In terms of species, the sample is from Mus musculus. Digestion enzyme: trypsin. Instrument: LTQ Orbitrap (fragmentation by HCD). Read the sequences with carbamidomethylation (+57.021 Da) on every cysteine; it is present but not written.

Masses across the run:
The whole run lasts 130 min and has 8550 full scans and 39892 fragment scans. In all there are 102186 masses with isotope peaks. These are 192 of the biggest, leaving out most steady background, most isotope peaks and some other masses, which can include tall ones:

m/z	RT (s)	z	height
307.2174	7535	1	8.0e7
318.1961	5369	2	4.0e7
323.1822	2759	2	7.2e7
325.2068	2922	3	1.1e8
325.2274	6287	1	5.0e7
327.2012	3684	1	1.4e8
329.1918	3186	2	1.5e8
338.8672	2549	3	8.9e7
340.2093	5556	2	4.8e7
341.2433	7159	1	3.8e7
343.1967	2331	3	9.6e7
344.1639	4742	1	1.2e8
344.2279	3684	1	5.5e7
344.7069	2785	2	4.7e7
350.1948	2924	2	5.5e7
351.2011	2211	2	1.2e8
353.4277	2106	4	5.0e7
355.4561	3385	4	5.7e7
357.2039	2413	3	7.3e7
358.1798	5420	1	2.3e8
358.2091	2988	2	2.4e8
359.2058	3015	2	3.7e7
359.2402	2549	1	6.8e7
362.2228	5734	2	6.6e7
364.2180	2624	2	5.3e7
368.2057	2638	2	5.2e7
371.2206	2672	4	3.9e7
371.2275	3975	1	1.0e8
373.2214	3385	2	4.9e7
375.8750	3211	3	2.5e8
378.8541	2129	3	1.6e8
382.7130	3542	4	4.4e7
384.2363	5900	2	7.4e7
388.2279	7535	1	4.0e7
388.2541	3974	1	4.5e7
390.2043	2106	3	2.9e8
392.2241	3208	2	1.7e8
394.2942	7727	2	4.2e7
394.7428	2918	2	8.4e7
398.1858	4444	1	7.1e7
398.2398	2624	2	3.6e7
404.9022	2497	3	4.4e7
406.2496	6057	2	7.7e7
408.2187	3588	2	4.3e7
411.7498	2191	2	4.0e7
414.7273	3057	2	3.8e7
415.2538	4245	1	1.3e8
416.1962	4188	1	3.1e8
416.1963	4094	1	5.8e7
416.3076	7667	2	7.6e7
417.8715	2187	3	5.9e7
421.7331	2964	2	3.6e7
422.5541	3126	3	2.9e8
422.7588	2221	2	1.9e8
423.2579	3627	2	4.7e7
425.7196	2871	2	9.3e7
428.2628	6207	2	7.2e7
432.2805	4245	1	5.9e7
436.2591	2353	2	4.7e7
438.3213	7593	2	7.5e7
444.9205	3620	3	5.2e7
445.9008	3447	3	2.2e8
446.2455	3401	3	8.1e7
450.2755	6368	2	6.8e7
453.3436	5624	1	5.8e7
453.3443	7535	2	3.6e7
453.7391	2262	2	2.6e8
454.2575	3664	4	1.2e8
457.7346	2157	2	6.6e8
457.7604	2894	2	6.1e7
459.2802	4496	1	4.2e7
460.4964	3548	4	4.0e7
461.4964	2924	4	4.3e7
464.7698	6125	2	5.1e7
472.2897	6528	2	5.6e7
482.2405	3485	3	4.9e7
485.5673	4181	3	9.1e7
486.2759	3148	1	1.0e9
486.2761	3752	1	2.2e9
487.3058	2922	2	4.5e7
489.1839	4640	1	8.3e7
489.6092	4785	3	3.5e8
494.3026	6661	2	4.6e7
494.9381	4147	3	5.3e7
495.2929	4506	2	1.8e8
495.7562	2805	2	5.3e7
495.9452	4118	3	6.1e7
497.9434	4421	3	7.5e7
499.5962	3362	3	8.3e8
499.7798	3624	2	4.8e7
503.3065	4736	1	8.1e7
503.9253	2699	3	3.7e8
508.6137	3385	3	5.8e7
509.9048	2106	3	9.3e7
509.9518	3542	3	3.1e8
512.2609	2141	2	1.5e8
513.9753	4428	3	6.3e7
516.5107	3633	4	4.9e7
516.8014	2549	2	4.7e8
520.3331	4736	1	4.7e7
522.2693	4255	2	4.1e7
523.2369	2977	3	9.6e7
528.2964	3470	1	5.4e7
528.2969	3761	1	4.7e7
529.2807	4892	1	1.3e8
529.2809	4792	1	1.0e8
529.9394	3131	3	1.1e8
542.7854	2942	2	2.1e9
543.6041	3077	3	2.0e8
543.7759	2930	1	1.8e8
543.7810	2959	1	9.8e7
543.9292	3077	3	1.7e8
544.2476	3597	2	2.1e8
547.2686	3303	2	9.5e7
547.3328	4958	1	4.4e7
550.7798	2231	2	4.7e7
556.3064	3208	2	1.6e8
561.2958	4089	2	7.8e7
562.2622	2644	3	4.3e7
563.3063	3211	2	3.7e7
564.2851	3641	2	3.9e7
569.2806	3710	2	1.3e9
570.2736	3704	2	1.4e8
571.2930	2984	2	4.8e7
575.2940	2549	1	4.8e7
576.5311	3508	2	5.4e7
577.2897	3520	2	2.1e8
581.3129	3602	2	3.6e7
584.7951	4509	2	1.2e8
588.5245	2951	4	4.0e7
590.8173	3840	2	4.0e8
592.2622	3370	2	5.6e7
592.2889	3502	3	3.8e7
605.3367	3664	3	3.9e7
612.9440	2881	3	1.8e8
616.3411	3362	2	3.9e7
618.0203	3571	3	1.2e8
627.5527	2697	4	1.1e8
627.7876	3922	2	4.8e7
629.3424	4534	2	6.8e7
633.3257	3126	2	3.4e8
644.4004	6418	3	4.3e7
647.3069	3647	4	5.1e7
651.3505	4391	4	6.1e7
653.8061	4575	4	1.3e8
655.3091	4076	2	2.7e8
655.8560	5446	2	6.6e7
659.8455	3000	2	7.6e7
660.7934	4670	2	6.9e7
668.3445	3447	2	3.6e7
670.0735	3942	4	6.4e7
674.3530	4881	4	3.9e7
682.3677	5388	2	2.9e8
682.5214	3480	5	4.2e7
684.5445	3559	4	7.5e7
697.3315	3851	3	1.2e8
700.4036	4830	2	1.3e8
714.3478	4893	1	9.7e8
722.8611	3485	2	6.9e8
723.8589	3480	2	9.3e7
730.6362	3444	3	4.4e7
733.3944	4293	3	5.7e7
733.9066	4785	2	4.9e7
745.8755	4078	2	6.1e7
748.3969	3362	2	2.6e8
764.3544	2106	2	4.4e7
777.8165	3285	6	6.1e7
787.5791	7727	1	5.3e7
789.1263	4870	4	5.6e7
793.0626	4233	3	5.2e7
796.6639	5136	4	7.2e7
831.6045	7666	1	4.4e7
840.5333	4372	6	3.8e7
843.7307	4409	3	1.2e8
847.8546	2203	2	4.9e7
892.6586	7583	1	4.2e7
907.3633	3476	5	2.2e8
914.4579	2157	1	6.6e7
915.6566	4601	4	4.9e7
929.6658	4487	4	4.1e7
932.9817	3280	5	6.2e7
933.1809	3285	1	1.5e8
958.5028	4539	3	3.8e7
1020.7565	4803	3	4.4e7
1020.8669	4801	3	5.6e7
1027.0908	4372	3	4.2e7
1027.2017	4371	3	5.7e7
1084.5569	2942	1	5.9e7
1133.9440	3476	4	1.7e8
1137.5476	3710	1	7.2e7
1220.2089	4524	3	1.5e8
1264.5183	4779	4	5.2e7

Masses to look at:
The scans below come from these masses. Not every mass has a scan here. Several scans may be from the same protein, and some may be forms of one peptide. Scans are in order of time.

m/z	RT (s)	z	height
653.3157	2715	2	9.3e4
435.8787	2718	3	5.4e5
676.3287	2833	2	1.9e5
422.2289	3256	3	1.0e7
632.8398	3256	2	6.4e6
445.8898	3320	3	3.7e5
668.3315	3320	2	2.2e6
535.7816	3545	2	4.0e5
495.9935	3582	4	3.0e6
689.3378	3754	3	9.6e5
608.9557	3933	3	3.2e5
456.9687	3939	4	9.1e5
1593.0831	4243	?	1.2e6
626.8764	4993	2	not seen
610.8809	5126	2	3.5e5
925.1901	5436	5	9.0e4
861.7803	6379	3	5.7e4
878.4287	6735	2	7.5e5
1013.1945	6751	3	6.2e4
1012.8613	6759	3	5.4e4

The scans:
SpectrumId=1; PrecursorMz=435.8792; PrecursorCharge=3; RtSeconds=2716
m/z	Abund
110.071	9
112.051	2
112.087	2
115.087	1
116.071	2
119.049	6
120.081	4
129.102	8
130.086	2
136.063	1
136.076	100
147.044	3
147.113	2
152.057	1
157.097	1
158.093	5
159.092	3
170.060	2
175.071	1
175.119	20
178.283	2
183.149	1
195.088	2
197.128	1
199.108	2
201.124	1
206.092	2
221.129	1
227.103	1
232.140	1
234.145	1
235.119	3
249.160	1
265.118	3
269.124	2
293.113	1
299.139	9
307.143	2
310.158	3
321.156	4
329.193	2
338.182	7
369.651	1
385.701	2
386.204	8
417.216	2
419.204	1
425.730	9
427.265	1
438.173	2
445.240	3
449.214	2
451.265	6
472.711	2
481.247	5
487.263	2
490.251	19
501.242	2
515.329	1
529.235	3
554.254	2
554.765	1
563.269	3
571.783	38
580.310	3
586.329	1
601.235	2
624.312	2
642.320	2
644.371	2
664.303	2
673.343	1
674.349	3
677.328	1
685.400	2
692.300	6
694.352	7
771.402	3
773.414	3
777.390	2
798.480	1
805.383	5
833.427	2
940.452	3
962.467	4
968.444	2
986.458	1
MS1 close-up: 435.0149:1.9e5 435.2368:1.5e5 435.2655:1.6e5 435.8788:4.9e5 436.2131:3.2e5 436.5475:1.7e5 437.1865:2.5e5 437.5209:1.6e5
Matched peaks: 175.119 [y(1) +R]; 338.182 [y(2) +Y]; 451.265 [y(3) +L]; 580.310 [y(4) +E]; 694.352 [y(5) +N]; 425.730 [y(6)^2 +R]; 490.251 [y(7)^2 +E]; 571.783 [y(8)^2 +Y]; 968.444 [b(7)]; 158.093 [y(1)-NH3]; 321.156 [y(2)-NH3]; 677.328 [y(5)-NH3]; 833.427 [y(6)-NH3]; 417.216 [y(6)-NH3^2]; 962.467 [y(7)-NH3]; 481.247 [y(7)-H2O^2]; 563.269 [y(8)-NH3^2]; 299.139 [a(2)]; 940.452 [a(7)]; 265.118 [int(YE-CO)]; 293.113 [int(YE)]; 449.214 [int(YER)]; 529.235 [int(ERNE)]; 112.087 [imm. R-NH3]; 136.076 [imm. Y]
Top candidate: YYERNELYR
P(correct): 99%
From: RNA-binding protein 27 (Rbm27, Q5SFM8)

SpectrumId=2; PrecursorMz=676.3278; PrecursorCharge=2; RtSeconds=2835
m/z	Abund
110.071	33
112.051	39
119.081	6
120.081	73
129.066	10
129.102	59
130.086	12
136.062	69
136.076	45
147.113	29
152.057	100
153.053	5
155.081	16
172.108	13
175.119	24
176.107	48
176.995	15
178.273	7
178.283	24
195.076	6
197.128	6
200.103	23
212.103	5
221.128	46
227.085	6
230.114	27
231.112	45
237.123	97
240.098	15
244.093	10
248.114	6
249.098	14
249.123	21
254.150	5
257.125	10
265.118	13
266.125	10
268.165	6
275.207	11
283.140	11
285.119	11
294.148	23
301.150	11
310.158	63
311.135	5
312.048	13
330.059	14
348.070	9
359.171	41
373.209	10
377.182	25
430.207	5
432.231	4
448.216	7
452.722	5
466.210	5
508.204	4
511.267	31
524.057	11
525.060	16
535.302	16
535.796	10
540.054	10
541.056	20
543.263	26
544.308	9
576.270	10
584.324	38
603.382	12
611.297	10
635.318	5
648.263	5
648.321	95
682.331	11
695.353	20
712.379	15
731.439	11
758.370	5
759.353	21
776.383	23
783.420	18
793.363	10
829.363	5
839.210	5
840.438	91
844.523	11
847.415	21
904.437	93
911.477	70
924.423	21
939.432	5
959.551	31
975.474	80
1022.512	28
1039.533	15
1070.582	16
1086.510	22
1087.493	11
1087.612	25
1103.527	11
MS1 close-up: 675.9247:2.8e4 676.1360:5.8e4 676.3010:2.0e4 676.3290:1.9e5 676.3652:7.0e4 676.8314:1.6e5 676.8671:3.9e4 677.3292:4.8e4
Matched peaks: 147.113 [y(1) +K]; 294.148 [y(2) +M(+15.99)]; 648.321 [y(3) +K(+226.08)]; 776.383 [y(4) +Q]; 847.415 [y(5) +A]; 904.437 [y(6) +G]; 452.722 [y(6)^2]; 975.474 [y(7) +A]; 1103.527 [y(8) +Q]; 249.123 [b(2) +FT]; 377.182 [b(3) +Q]; 448.216 [b(4) +A]; 129.102 [y(1)-H2O]; 130.086 [y(1)-NH3]; 584.324 [y(3)-CH4SO]; 712.379 [y(4)-CH4SO]; 758.370 [y(4)-H2O]; 759.353 [y(4)-NH3]; 783.420 [y(5)-CH4SO]; 840.438 [y(6)-CH4SO]; 911.477 [y(7)-CH4SO]; 1039.533 [y(8)-CH4SO]; 1086.510 [y(8)-NH3]; 231.112 [b(2)-H2O]; 359.171 [b(3)-H2O]; 430.207 [b(4)-H2O]; 221.128 [a(2)]; 200.103 [int(AGA)]; 257.125 [int(QAG)]; 283.140 [int(TQA-H2O)]; 301.150 [int(TQA)]; 611.297 [int(GAQK(+226.08))]; 120.081 [imm. F]
Top candidate: FTQAGAQK(+226.08)M(+15.99)K
P(correct): 90%
From: Zinc finger protein 638 (Znf638, Q61464)

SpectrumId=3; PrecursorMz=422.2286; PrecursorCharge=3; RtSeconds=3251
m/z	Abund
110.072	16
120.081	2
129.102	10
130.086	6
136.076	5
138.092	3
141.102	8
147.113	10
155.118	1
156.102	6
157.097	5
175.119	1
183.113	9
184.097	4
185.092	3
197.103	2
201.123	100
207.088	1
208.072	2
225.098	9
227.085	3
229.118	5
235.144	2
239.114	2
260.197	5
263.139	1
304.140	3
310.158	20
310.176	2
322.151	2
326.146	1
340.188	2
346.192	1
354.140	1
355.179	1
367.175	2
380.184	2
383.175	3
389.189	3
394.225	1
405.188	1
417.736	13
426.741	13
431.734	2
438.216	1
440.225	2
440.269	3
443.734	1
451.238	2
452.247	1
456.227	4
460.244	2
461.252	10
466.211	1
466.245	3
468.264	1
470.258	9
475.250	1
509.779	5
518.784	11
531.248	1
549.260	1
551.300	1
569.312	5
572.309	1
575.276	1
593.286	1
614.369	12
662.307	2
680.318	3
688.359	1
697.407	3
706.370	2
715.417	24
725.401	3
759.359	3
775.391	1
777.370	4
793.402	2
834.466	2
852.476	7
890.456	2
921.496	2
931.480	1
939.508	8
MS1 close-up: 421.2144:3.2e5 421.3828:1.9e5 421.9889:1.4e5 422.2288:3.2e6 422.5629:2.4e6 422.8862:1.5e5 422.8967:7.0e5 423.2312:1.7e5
Matched peaks: 147.113 [y(1) +K]; 260.197 [y(2) +I]; 614.369 [y(3) +K(+226.08)]; 715.417 [y(4) +T]; 852.476 [y(5) +H]; 426.741 [y(5)^2]; 939.508 [y(6) +S]; 470.258 [y(6)^2]; 518.784 [y(7)^2 +P]; 346.192 [y(7)^3]; 229.118 [b(2) +DL]; 129.102 [y(1)-H2O]; 130.086 [y(1)-NH3]; 697.407 [y(4)-H2O]; 834.466 [y(5)-H2O]; 417.736 [y(5)-H2O^2]; 921.496 [y(6)-H2O]; 461.252 [y(6)-H2O^2]; 509.779 [y(7)-H2O^2]; 201.123 [a(2)]; 157.097 [int(PS-CO)]; 185.092 [int(PS)]; 197.103 [int(SH-CO)]; 207.088 [int(SH-H2O)]; 225.098 [int(SH)]; 239.114 [int(HT)]; 304.140 [int(PSH-H2O)]; 322.151 [int(PSH)]; 326.146 [int(SHT)]; 438.216 [int(TK(+226.08)-H2O)]; 440.269 [int(K(+226.08)I-CO)]; 456.227 [int(TK(+226.08))]; 468.264 [int(K(+226.08)I)]; 551.300 [int(TK(+226.08)I-H2O)]; 569.312 [int(TK(+226.08)I)]; 575.276 [int(HTK(+226.08)-H2O)]; 593.286 [int(HTK(+226.08))]; 680.318 [int(SHTK(+226.08))]; 706.370 [int(HTK(+226.08)I)]; 777.370 [int(PSHTK(+226.08))]; 890.456 [int(PSHTK(+226.08)I)]; 110.072 [imm. H]
Top candidate: DLPSHTK(+226.08)IK
P(correct): 90%
From: Spliceosome-associated protein CWC15 homolog (Cwc15, Q9JHS9)

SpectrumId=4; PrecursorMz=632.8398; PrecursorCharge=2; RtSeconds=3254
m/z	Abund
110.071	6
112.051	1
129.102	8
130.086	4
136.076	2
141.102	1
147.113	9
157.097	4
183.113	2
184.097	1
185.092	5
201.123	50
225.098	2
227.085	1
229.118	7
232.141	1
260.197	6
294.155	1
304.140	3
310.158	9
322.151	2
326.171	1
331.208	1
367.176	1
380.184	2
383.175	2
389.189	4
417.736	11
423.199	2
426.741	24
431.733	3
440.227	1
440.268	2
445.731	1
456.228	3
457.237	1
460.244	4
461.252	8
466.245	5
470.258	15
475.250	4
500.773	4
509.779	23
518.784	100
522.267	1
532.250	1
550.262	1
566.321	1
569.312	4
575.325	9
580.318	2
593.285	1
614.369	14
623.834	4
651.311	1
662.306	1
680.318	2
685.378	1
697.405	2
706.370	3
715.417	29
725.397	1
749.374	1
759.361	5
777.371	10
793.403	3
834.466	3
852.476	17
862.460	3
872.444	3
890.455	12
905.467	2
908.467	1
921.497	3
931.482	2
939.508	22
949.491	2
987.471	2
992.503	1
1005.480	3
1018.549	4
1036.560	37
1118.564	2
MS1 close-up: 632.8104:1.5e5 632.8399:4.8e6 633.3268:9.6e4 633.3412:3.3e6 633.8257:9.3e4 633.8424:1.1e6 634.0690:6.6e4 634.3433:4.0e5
Same neutral mass as scan 3, at another charge and at about the same time. Shared peaks include that scan's y(2), y(3), y(4), y(5), y(5)^2, y(6), y(6)^2 and y(7)^2.
Matched peaks: 147.113 [y(1) +K]; 260.197 [y(2) +I]; 614.369 [y(3) +K(+226.08)]; 715.417 [y(4) +T]; 852.476 [y(5) +H]; 426.741 [y(5)^2]; 939.508 [y(6) +S]; 470.258 [y(6)^2]; 1036.560 [y(7) +P]; 518.784 [y(7)^2]; 575.325 [y(8)^2 +L]; 229.118 [b(2) +DL]; 326.171 [b(3) +P]; 550.262 [b(5) +SH]; 651.311 [b(6) +T]; 1005.480 [b(7) +K(+226.08)]; 1118.564 [b(8) +I]; 129.102 [y(1)-H2O]; 130.086 [y(1)-NH3]; 697.405 [y(4)-H2O]; 834.466 [y(5)-H2O]; 417.736 [y(5)-H2O^2]; 921.497 [y(6)-H2O]; 461.252 [y(6)-H2O^2]; 1018.549 [y(7)-H2O]; 509.779 [y(7)-H2O^2]; 566.321 [y(8)-H2O^2]; 532.250 [b(5)-H2O]; 987.471 [b(7)-H2O]; 201.123 [a(2)]; 522.267 [a(5)]; 623.834 [precursor-H2O^2]; 157.097 [int(PS-CO)]; 185.092 [int(PS)]; 225.098 [int(SH)]; 304.140 [int(PSH-H2O)]; 322.151 [int(PSH)]; 423.199 [int(PSHT)]; 456.228 [int(TK(+226.08))]; 569.312 [int(TK(+226.08)I)]; 593.285 [int(HTK(+226.08))]; 680.318 [int(SHTK(+226.08))]; 706.370 [int(HTK(+226.08)I)]; 777.371 [int(PSHTK(+226.08))]; 890.455 [int(PSHTK(+226.08)I)]; 110.071 [imm. H]
Top candidate: DLPSHTK(+226.08)IK
P(correct): 90%
From: Spliceosome-associated protein CWC15 homolog (Cwc15, Q9JHS9)

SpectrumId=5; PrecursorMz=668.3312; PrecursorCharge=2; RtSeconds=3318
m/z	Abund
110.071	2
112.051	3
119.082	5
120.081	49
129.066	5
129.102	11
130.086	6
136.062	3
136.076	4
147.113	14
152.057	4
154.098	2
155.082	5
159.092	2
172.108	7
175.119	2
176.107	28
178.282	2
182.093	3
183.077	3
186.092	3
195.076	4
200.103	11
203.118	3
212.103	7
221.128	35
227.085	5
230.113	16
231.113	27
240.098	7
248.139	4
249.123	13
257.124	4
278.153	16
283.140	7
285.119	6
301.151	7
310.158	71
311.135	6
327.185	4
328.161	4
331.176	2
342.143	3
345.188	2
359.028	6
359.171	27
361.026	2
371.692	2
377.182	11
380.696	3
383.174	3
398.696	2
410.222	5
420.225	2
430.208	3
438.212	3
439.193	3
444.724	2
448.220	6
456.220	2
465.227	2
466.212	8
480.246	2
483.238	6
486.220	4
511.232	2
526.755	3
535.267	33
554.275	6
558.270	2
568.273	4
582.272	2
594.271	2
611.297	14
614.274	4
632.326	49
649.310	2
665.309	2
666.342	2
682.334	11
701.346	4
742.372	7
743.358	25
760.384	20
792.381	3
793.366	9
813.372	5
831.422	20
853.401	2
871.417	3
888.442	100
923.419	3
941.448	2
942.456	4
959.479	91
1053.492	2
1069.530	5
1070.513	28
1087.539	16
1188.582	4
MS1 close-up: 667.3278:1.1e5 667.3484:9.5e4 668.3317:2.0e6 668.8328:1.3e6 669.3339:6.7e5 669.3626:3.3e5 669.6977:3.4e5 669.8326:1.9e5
Relative to scan 2, the neutral mass is about 15.99 Da lighter. Recurring here: that scan's b(2), b(3), b(4) and y(1). Shifted by that mass: that scan's y(2) to 278.153, y(3) to 632.326, y(4) to 760.384, y(5) to 831.422, y(6) to 888.442.
Matched peaks: 147.113 [y(1) +K]; 278.153 [y(2) +M]; 632.326 [y(3) +K(+226.08)]; 760.384 [y(4) +Q]; 831.422 [y(5) +A]; 888.442 [y(6) +G]; 444.724 [y(6)^2]; 959.479 [y(7) +A]; 480.246 [y(7)^2]; 1087.539 [y(8) +Q]; 1188.582 [y(9) +T]; 249.123 [b(2) +FT]; 377.182 [b(3) +Q]; 448.220 [b(4) +A]; 129.102 [y(1)-H2O]; 130.086 [y(1)-NH3]; 742.372 [y(4)-H2O]; 743.358 [y(4)-NH3]; 871.417 [y(6)-NH3]; 942.456 [y(7)-NH3]; 1070.513 [y(8)-NH3]; 231.113 [b(2)-H2O]; 359.171 [b(3)-H2O]; 430.208 [b(4)-H2O]; 558.270 [b(6)-H2O]; 221.128 [a(2)]; 420.225 [a(4)]; 129.066 [int(AG)]; 172.108 [int(QA-CO)]; 200.103 [int(QA)]; 212.103 [int(TQ-H2O)]; 230.113 [int(TQ)]; 257.124 [int(QAG)]; 283.140 [int(TQA-H2O)]; 301.151 [int(TQA)]; 328.161 [int(QAGA)]; 483.238 [int(QK(+226.08))]; 486.220 [int(K(+226.08)M)]; 554.275 [int(AQK(+226.08))]; 611.297 [int(GAQK(+226.08))]; 120.081 [imm. F]
Top candidate: FTQAGAQK(+226.08)MK
P(correct): 90%
From: Zinc finger protein 638 (Znf638, Q61464)

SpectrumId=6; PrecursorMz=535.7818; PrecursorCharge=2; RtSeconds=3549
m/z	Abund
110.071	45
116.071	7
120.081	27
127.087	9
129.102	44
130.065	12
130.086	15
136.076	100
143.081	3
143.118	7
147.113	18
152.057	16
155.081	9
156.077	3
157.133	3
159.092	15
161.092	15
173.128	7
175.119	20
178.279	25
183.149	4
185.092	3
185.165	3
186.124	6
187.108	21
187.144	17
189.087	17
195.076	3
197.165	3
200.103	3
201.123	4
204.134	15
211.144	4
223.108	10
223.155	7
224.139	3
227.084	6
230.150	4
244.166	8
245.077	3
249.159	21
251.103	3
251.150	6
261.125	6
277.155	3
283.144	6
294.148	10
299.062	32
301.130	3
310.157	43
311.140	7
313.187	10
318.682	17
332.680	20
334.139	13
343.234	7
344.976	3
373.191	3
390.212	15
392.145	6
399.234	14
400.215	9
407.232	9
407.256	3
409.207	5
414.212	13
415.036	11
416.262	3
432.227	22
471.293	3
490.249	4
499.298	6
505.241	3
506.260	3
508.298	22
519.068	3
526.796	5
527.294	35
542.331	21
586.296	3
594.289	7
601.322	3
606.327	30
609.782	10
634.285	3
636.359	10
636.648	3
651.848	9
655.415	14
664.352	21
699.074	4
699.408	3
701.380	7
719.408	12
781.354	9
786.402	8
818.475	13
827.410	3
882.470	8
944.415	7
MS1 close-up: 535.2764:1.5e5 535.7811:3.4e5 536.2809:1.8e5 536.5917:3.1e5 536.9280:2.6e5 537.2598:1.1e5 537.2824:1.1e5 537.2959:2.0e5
Matched peaks: 147.113 [y(1) +K]; 294.148 [y(2) +M(+15.99)]; 407.232 [y(3) +L]; 606.327 [y(5) +AQ]; 719.408 [y(6) +I]; 882.470 [y(7) +Y]; 189.087 [b(2) +TS]; 129.102 [y(1)-H2O]; 130.086 [y(1)-NH3]; 230.150 [y(2)-CH4SO]; 343.234 [y(3)-CH4SO]; 471.293 [y(4)-CH4SO]; 542.331 [y(5)-CH4SO]; 655.415 [y(6)-CH4SO]; 818.475 [y(7)-CH4SO]; 334.139 [b(3)-H2O]; 161.092 [a(2)]; 313.187 [int(IAQ)]; 136.076 [imm. Y]
Top candidate: TSYIAQLM(+15.99)K
P(correct): 99%
From: 28S rRNA (cytosine-C(5))-methyltransferase (Nop2, Q922K7)
Apparently also in the isolation window: RIEQHYFEDWGK, charge 3, m/z 536.59; its peaks: 204.134 [y(2)]; 390.212 [y(3)]; 399.234 [b(3)]; 505.241 [y(4)]; 527.294 [b(4)]; 634.285 [y(5)]; 664.352 [b(5)]; 781.354 [y(6)]; 827.410 [b(6)]; 944.415 [y(7)]

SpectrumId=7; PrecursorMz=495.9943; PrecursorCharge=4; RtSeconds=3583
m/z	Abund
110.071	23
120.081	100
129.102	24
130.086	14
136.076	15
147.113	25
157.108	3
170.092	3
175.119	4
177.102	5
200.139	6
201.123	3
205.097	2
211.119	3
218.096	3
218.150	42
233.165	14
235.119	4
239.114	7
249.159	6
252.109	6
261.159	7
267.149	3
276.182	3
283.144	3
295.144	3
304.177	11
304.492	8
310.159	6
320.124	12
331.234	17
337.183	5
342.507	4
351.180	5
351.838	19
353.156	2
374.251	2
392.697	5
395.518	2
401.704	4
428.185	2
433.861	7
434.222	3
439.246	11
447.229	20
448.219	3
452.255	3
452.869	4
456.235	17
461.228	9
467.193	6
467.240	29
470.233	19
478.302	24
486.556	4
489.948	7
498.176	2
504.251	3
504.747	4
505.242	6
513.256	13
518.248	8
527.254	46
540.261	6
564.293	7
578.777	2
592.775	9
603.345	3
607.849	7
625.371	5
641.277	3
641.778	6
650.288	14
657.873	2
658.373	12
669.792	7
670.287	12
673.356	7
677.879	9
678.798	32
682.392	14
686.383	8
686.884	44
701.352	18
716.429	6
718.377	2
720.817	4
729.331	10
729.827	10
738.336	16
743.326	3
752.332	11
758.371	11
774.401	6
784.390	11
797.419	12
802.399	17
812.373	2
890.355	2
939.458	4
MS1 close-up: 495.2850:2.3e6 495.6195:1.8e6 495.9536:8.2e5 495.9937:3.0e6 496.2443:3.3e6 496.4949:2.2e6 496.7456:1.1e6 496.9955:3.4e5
Matched peaks: 147.113 [y(1) +K]; 218.150 [y(2) +A]; 331.234 [y(3) +I]; 478.302 [y(4) +F]; 625.371 [y(5) +F]; 682.392 [y(6) +G]; 797.419 [y(7) +D]; 304.177 [b(2) +RF]; 467.240 [b(3) +Y]; 564.293 [b(4) +P]; 701.352 [b(5) +H]; 351.180 [b(5)^2]; 802.399 [b(6) +T]; 401.704 [b(6)^2]; 939.458 [b(7) +H]; 470.233 [b(7)^2]; 527.254 [b(8)^2 +N]; 351.838 [b(8)^3]; 592.775 [b(9)^2 +M]; 395.518 [b(9)^3]; 650.288 [b(10)^2 +D]; 433.861 [b(10)^3]; 678.798 [b(11)^2 +G]; 452.869 [b(11)^3]; 752.332 [b(12)^2 +F]; 129.102 [y(1)-H2O]; 130.086 [y(1)-NH3]; 200.139 [y(2)-H2O]; 201.123 [y(2)-NH3]; 784.390 [b(6)-H2O]; 392.697 [b(6)-H2O^2]; 461.228 [b(7)-H2O^2]; 518.248 [b(8)-H2O^2]; 641.277 [b(10)-H2O^2]; 641.778 [b(10)-NH3^2]; 669.792 [b(11)-H2O^2]; 670.287 [b(11)-NH3^2]; 743.326 [b(12)-H2O^2]; 276.182 [a(2)]; 439.246 [a(3)]; 673.356 [a(5)]; 774.401 [a(6)]; 177.102 [int(GF-CO)]; 205.097 [int(GF)]; 211.119 [int(HT-CO)]; 233.165 [int(FI-CO)]; 235.119 [int(PH)]; 239.114 [int(HT)]; 252.109 [int(HN)]; 261.159 [int(FI)]; 267.149 [int(FF-CO)]; 295.144 [int(FF)]; 320.124 [int(DGF)]; 353.156 [int(THN)]; 467.193 [int(DGFF)]; 498.176 [int(HNMD)]; 110.071 [imm. H]; 120.081 [imm. F]; 136.076 [imm. Y]
Top candidate: RFYPHTHNMDGFFIAK
P(correct): 99%
From: 28S rRNA (cytosine-C(5))-methyltransferase (Nop2, Q922K7)

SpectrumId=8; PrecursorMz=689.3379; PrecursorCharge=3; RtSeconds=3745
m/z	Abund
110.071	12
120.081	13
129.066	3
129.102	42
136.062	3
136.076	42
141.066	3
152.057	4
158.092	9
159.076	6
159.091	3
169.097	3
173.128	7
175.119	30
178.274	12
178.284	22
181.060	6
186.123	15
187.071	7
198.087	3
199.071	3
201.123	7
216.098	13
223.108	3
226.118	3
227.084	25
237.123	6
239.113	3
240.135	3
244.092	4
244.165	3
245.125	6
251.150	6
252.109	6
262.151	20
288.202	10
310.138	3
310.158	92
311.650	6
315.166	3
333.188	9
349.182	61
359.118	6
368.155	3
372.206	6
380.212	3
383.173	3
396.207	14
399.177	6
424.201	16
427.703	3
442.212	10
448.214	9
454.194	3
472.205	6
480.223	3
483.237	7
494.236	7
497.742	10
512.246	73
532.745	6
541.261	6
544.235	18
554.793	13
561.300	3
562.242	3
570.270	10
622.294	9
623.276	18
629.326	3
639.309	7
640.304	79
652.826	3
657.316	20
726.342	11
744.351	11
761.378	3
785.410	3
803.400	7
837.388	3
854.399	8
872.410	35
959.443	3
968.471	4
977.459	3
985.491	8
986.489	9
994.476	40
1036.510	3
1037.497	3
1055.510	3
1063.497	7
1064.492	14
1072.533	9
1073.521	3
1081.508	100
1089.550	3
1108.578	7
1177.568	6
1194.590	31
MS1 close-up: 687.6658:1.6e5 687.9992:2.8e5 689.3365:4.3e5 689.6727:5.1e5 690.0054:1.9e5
Matched peaks: 175.119 [y(1) +R]; 262.151 [y(2) +S]; 349.182 [y(3) +S]; 512.246 [y(4) +Y]; 640.304 [y(5) +Q]; 994.476 [y(6) +K(+226.08)]; 497.742 [y(6)^2]; 1081.508 [y(7) +S]; 541.261 [y(7)^2]; 1194.590 [y(8) +L]; 186.123 [b(2) +GK]; 544.235 [b(6)]; 657.316 [b(7) +L]; 744.351 [b(8) +S]; 872.410 [b(9) +Q]; 985.491 [b(10) +L]; 1072.533 [b(11) +S]; 158.092 [y(1)-NH3]; 245.125 [y(2)-NH3]; 494.236 [y(4)-H2O]; 622.294 [y(5)-H2O]; 623.276 [y(5)-NH3]; 311.650 [y(5)-H2O^2]; 1063.497 [y(7)-H2O]; 532.745 [y(7)-NH3^2]; 1177.568 [y(8)-NH3]; 652.826 [y(9)-H2O^2]; 169.097 [b(2)-NH3]; 226.118 [b(3)-NH3]; 639.309 [b(7)-H2O]; 726.342 [b(8)-H2O]; 854.399 [b(9)-H2O]; 427.703 [b(9)-H2O^2]; 968.471 [b(10)-NH3]; 629.326 [a(7)]; 159.076 [int(GE-CO)]; 173.128 [int(LS-CO)]; 187.071 [int(GE)]; 198.087 [int(SQ-H2O)]; 201.123 [int(LS)]; 216.098 [int(SQ)]; 244.092 [int(GEG)]; 315.166 [int(KGE)]; 359.118 [int(GEGD)]; 424.201 [int(SK(+226.08)-H2O)]; 442.212 [int(SK(+226.08))]; 483.237 [int(K(+226.08)Q)]; 570.270 [int(SK(+226.08)Q)]; 136.076 [imm. Y]; 986.489 [b(10) M+1]
Top candidate: GKGEGDLSQLSK(+226.08)QYSSR
P(correct): 90%
From: Spliceosome-associated protein CWC15 homolog (Cwc15, Q9JHS9)

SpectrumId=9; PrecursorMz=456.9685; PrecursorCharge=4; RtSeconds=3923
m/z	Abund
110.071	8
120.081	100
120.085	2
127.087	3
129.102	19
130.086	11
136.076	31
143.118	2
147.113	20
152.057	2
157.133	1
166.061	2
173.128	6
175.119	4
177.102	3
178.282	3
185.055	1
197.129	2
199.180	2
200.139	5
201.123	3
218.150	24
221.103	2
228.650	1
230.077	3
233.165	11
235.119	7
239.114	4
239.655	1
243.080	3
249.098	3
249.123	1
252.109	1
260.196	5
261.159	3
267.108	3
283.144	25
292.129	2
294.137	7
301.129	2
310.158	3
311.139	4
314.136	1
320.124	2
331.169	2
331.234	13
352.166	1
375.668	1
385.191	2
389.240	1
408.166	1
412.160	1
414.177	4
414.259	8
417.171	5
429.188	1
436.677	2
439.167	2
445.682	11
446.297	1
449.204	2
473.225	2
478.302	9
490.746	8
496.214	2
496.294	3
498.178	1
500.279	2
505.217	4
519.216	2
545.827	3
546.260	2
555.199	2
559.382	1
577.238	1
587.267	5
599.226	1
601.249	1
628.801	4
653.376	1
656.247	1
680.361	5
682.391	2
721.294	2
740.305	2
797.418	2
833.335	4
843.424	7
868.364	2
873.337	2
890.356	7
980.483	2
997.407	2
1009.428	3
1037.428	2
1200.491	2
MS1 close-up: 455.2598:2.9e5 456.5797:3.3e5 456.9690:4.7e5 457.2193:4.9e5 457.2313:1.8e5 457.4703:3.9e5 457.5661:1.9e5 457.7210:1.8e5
Relative to scan 7, this peptide measures about 156.10 Da lighter. Recurring here: scan 7's y(1), y(2), y(3), y(4), y(6) and y(7). Shifted by that mass, divided by the ion's charge: scan 7's b(3) to 311.139 (b(2) here), b(8)^2 to 449.204 (b(7)^2 here).
Matched peaks: 147.113 [y(1) +K]; 218.150 [y(2) +A]; 331.234 [y(3) +I]; 478.302 [y(4) +F]; 239.655 [y(4)^2]; 682.391 [y(6) +GF]; 797.418 [y(7) +D]; 473.225 [y(12)^3]; 311.139 [b(2) +FY]; 449.204 [b(7)^2]; 1200.491 [b(10) +MDG]; 129.102 [y(1)-H2O]; 130.086 [y(1)-NH3]; 200.139 [y(2)-H2O]; 201.123 [y(2)-NH3]; 283.144 [a(2)]; 221.103 [int(HT-H2O)]; 233.165 [int(FI-CO)]; 235.119 [int(PH)]; 239.114 [int(HT)]; 252.109 [int(HN)]; 261.159 [int(FI)]; 320.124 [int(DGF)]; 352.166 [int(GFF)]; 498.178 [int(HNMD)]; 587.267 [int(PHTHN)]; 110.071 [imm. H]; 120.081 [imm. F]; 136.076 [imm. Y]
Top candidate: FYPHTHNMDGFFIAK
P(correct): 99%
From: 28S rRNA (cytosine-C(5))-methyltransferase (Nop2, Q922K7)

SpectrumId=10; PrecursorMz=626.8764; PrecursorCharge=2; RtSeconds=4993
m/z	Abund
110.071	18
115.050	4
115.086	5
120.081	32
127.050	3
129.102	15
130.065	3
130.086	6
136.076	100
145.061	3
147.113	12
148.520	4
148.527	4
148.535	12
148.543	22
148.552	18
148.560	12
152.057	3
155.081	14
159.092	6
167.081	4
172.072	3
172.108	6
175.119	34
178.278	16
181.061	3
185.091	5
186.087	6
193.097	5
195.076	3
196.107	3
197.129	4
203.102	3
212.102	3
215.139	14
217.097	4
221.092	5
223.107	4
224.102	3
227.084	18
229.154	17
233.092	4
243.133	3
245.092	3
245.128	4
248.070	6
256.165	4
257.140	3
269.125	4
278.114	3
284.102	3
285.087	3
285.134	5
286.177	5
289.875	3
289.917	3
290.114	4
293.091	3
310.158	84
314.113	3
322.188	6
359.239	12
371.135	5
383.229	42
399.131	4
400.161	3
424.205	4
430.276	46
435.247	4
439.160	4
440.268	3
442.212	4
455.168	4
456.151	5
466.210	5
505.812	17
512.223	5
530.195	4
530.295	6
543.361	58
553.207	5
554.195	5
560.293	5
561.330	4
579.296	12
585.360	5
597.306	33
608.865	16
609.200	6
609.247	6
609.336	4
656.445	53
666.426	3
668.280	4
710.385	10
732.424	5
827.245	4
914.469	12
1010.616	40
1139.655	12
Matched peaks: 175.119 [y(1) +R]; 359.239 [y(3) +AI]; 430.276 [y(4) +A]; 543.361 [y(5) +I]; 656.445 [y(6) +I]; 1010.616 [y(7) +K(+226.08)]; 505.812 [y(7)^2]; 1139.655 [y(8) +E]; 243.133 [b(2) +LE]; 597.306 [b(3) +K(+226.08)]; 710.385 [b(4) +I]; 561.330 [y(8)-H2O^2]; 579.296 [b(3)-H2O]; 215.139 [a(2)]; 256.165 [int(IAA)]
Top candidate: LEK(+226.08)IIAAIR
P(correct): 90%
From: Zinc finger protein 638 (Znf638, Q61464)

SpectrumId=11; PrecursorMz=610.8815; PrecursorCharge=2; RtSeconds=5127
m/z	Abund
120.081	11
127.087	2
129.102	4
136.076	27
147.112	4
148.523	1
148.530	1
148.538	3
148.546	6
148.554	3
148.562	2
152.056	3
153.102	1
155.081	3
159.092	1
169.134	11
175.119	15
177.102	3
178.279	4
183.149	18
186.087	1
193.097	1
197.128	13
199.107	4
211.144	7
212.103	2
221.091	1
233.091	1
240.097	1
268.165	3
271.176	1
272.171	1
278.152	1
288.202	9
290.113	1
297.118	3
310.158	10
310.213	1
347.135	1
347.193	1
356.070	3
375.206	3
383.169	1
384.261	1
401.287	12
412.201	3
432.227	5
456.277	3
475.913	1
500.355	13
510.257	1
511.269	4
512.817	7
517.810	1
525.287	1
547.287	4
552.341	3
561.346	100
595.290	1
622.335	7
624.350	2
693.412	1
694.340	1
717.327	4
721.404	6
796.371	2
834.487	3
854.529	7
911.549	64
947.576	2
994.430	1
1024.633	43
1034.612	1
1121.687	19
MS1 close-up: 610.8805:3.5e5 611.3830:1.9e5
Matched peaks: 175.119 [y(1) +R]; 288.202 [y(2) +L]; 401.287 [y(3) +L]; 500.355 [y(4) +V]; 854.529 [y(5) +K(+226.08)]; 911.549 [y(6) +G]; 456.277 [y(6)^2]; 1024.633 [y(7) +L]; 512.817 [y(7)^2]; 1121.687 [y(8) +P]; 561.346 [y(8)^2]; 197.128 [b(2) +VP]; 310.213 [b(3) +L]; 721.404 [b(5) +GK(+226.08)]; 271.176 [y(2)-NH3]; 384.261 [y(3)-NH3]; 169.134 [a(2)]; 693.412 [a(5)]; 183.149 [int(PL-CO)]; 211.144 [int(PL)]; 268.165 [int(PLG)]; 412.201 [int(GK(+226.08))]; 511.269 [int(GK(+226.08)V)]; 525.287 [int(LGK(+226.08))]; 622.335 [int(PLGK(+226.08))]; 624.350 [int(LGK(+226.08)V)]; 834.487 [int(PLGK(+226.08)VL)]
Top candidate: VPLGK(+226.08)VLLR
P(correct): 90%
From: NKAP domain containing 1 (Nkapd1, E9PUQ3)

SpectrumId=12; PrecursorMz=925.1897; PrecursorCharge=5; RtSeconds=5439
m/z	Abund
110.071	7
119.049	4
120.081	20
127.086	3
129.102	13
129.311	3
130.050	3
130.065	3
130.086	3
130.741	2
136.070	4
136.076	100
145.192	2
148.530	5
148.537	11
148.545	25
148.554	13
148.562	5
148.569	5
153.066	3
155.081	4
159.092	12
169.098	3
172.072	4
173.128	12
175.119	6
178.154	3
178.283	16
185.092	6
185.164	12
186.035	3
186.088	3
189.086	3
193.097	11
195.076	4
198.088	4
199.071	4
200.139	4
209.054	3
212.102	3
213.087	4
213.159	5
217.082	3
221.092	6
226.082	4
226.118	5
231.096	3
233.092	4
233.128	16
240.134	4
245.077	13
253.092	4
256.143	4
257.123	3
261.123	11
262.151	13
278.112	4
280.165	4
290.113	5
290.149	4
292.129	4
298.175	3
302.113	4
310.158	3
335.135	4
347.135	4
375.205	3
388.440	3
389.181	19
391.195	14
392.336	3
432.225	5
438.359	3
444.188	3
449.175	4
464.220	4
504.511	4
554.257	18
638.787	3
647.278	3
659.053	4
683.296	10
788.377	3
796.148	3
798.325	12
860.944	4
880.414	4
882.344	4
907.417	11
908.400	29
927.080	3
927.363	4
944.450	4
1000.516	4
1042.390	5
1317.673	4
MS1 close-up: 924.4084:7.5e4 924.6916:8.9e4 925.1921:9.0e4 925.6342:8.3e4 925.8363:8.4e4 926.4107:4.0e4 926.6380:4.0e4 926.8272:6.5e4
Matched peaks: 175.119 [y(1) +R]; 262.151 [y(2) +S]; 391.195 [y(3) +E]; 554.257 [y(4) +Y]; 683.296 [y(5) +E]; 798.325 [y(6) +D]; 927.363 [y(7) +E]; 1042.390 [y(8) +D]; 944.450 [b(9)]; 280.165 [int(PSI-H2O)]; 298.175 [int(PSI)]; 110.071 [imm. H]; 120.081 [imm. F]; 136.076 [imm. Y]
Top candidate: VPSISTETEEEEVKEEETETSDLFLHDDDDEDEDEYESR as its M+2 isotope
P(correct): 60%
Alternative assignments: something else (40%)
From: RNA-binding protein 27 (Rbm27, Q5SFM8), if the peptide is right

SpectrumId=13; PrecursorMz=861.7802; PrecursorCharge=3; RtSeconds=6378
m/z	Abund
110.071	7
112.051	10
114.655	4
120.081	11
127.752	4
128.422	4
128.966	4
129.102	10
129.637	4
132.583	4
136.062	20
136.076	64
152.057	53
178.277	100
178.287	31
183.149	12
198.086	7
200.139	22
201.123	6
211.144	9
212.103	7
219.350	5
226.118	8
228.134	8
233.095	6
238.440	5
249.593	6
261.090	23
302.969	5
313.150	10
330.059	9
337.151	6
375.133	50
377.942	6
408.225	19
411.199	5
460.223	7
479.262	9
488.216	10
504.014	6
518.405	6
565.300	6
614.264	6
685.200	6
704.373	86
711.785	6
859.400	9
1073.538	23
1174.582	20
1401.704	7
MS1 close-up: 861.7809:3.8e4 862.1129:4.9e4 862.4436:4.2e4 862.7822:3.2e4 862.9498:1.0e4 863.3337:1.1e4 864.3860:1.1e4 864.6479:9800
Matched peaks: 408.225 [y(3) +NFK]; 479.262 [y(4) +A]; 704.373 [y(6) +PQ]; 1073.538 [y(10)]; 1174.582 [y(11) +T]; 1401.704 [y(13) +NL]; 261.090 [b(2) +ME]; 375.133 [b(3) +N]; 488.216 [b(4) +I]; 859.400 [b(8)]; 129.102 [y(1)-H2O]; 233.095 [a(2)]; 460.223 [a(4)]; 313.150 [int(PSQ)]; 411.199 [int(PQAN)]; 120.081 [imm. F]
Top candidate: MENILSGNPLLNLTGPSQPQANFK
P(correct): 90%
From: Spliceosome-associated protein CWC15 homolog (Cwc15, Q9JHS9)

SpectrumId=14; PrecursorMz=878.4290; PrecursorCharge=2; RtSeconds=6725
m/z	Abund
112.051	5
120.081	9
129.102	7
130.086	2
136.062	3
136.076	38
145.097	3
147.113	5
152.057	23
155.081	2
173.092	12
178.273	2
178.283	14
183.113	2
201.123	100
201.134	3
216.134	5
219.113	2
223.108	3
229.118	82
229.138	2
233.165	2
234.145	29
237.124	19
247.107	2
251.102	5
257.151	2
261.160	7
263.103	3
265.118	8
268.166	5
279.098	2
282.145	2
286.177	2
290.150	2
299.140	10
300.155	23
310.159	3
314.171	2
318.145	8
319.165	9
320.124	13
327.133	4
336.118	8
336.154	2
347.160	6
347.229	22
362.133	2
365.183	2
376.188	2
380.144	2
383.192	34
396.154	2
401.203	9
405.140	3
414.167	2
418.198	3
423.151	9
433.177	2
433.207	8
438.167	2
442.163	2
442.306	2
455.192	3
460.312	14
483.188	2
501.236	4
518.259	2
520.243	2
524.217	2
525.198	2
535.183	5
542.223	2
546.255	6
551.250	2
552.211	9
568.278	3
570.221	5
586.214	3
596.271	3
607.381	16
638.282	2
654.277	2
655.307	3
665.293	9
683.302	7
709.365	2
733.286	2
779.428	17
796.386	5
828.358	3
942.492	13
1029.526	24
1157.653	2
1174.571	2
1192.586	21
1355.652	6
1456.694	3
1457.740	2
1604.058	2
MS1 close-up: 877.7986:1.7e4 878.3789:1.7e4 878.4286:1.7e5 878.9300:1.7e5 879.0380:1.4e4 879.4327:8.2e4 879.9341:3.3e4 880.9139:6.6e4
Matched peaks: 147.113 [y(1) +K]; 234.145 [y(2) +S]; 347.229 [y(3) +L]; 460.312 [y(4) +L]; 607.381 [y(5) +F]; 779.428 [y(7) +GD]; 942.492 [y(8) +Y]; 1029.526 [y(9) +S]; 1192.586 [y(10) +Y]; 1355.652 [y(11) +Y]; 1456.694 [y(12) +T]; 229.118 [b(2) +DL]; 300.155 [b(3) +A]; 401.203 [b(4) +T]; 129.102 [y(1)-H2O]; 130.086 [y(1)-NH3]; 216.134 [y(2)-H2O]; 442.306 [y(4)-H2O]; 1174.571 [y(10)-H2O]; 282.145 [b(3)-H2O]; 383.192 [b(4)-H2O]; 546.255 [b(5)-H2O]; 201.123 [a(2)]; 145.097 [int(AT-CO)]; 155.081 [int(AT-H2O)]; 173.092 [int(AT)]; 223.108 [int(YS-CO)]; 233.165 [int(FL-CO)]; 237.124 [int(TY-CO)]; 247.107 [int(TY-H2O)]; 251.102 [int(YS)]; 261.160 [int(FL)]; 263.103 [int(DF)]; 265.118 [int(TY)]; 268.166 [int(LAT-H2O)]; 286.177 [int(LAT)]; 299.140 [int(YY-CO)]; 318.145 [int(ATY-H2O)]; 320.124 [int(GDF)]; 327.133 [int(YY)]; 336.118 [int(YGD)]; 336.154 [int(ATY)]; 376.188 [int(DFL)]; 396.154 [int(YYS-H2O)]; 414.167 [int(YYS)]; 423.151 [int(SYGD)]; 433.207 [int(GDFL)]; 483.188 [int(YGDF)]; 120.081 [imm. F]; 136.076 [imm. Y]
Top candidate: DLATYYSYGDFLLSK
P(correct): 99%
From: 28S rRNA (cytosine-C(5))-methyltransferase (Nop2, Q922K7)

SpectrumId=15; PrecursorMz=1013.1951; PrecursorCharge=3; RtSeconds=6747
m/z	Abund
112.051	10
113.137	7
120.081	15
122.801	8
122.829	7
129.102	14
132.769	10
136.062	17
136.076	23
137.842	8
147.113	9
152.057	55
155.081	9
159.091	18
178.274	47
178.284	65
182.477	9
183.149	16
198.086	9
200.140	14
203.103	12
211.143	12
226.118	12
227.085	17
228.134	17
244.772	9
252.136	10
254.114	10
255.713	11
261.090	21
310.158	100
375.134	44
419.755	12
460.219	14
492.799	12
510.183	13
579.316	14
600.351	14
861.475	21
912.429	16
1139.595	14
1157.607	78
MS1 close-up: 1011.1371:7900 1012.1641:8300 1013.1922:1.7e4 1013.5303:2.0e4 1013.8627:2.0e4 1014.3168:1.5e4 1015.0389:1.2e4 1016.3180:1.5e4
Matched peaks: 147.113 [y(1) +K]; 600.351 [y(3) +K(+226.08)V]; 861.475 [y(5) +NF]; 1157.607 [y(8) +PQA]; 579.316 [y(8)^2]; 261.090 [b(2) +ME]; 375.134 [b(3) +N]; 129.102 [y(1)-H2O]; 120.081 [imm. F]
Top candidate: MENILSGNPLLNLTGPSQPQANFK(+226.08)VK as its M+1 isotope
P(correct): 35%
Alternative assignments: something else (65%)
From: Spliceosome-associated protein CWC15 homolog (Cwc15, Q9JHS9), if the peptide is right

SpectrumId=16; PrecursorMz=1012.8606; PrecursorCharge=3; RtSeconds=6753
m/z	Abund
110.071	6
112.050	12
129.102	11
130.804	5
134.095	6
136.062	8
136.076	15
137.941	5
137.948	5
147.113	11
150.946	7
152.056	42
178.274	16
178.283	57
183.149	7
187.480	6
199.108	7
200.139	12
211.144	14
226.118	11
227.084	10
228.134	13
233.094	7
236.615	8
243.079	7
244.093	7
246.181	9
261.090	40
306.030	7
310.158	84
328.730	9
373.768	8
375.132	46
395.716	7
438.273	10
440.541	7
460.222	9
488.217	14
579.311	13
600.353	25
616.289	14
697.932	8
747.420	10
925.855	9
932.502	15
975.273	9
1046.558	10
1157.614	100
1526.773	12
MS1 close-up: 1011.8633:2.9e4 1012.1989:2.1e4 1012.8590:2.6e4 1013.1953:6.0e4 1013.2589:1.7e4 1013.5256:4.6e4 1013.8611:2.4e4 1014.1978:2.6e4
Matched peaks: 147.113 [y(1) +K]; 246.181 [y(2) +V]; 600.353 [y(3) +K(+226.08)]; 747.420 [y(4) +F]; 932.502 [y(6) +AN]; 1157.614 [y(8) +PQ]; 579.311 [y(8)^2]; 1526.773 [y(12)]; 261.090 [b(2) +ME]; 375.132 [b(3) +N]; 488.217 [b(4) +I]; 129.102 [y(1)-H2O]; 243.079 [b(2)-H2O]; 233.094 [a(2)]; 460.222 [a(4)]; 438.273 [int(NPLL)]; 616.289 [int(NFK(+226.08))]
Top candidate: MENILSGNPLLNLTGPSQPQANFK(+226.08)VK
P(correct): 40%
Alternative assignments: something else (60%)
From: Spliceosome-associated protein CWC15 homolog (Cwc15, Q9JHS9), if the peptide is right

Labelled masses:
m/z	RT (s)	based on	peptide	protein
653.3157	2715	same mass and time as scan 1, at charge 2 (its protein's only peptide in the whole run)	YYERNELYR	Rbm27 (rests on one peptide)
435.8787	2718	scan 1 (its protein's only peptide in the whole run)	YYERNELYR	Rbm27 (rests on one peptide)
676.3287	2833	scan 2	FTQAGAQK(+226.08)M(+15.99)K	Znf638
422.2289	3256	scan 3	DLPSHTK(+226.08)IK	Cwc15
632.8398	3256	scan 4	DLPSHTK(+226.08)IK	Cwc15
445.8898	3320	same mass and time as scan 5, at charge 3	FTQAGAQK(+226.08)MK	Znf638
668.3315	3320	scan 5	FTQAGAQK(+226.08)MK	Znf638
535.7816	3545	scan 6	TSYIAQLM(+15.99)K	Nop2
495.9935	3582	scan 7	RFYPHTHNMDGFFIAK	Nop2
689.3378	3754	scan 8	GKGEGDLSQLSK(+226.08)QYSSR	Cwc15
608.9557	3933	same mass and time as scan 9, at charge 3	FYPHTHNMDGFFIAK	Nop2
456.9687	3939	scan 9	FYPHTHNMDGFFIAK	Nop2
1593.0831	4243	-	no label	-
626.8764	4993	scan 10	LEK(+226.08)IIAAIR	Znf638
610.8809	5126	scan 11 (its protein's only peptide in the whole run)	VPLGK(+226.08)VLLR	Nkapd1 (rests on one peptide)
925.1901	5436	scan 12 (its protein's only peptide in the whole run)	VPSISTETEEEEVKEEETETSDLFLHDDDDEDEDEYESR as its M+2 isotope (uncertain)	Rbm27, if the peptide is right (rests on one peptide)
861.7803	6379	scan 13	MENILSGNPLLNLTGPSQPQANFK	Cwc15
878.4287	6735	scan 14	DLATYYSYGDFLLSK	Nop2
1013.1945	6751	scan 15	MENILSGNPLLNLTGPSQPQANFK(+226.08)VK as its M+1 isotope (only a guess)	Cwc15, if the peptide is right
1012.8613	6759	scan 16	MENILSGNPLLNLTGPSQPQANFK(+226.08)VK (only a guess)	Cwc15, if the peptide is right

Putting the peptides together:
- Scans 2, 5 and 10: 2 peptides of Zinc finger protein 638 (Znf638, Q61464). These scans cover residues 394-403 and 1341-1349 of its 1960 residues.
- Scans 3, 4, 8 and 13: 3 peptides of Spliceosome-associated protein CWC15 homolog (Cwc15, Q9JHS9). These scans cover residues 17-42 and 160-183 of its 229 residues. Scans 15 and 16 may belong here too.
- Scans 6, 7, 9 and 14: 4 peptides of 28S rRNA (cytosine-C(5))-methyltransferase (Nop2, Q922K7). These scans cover residues 258-272, 384-392 and 553-568 of its 793 residues.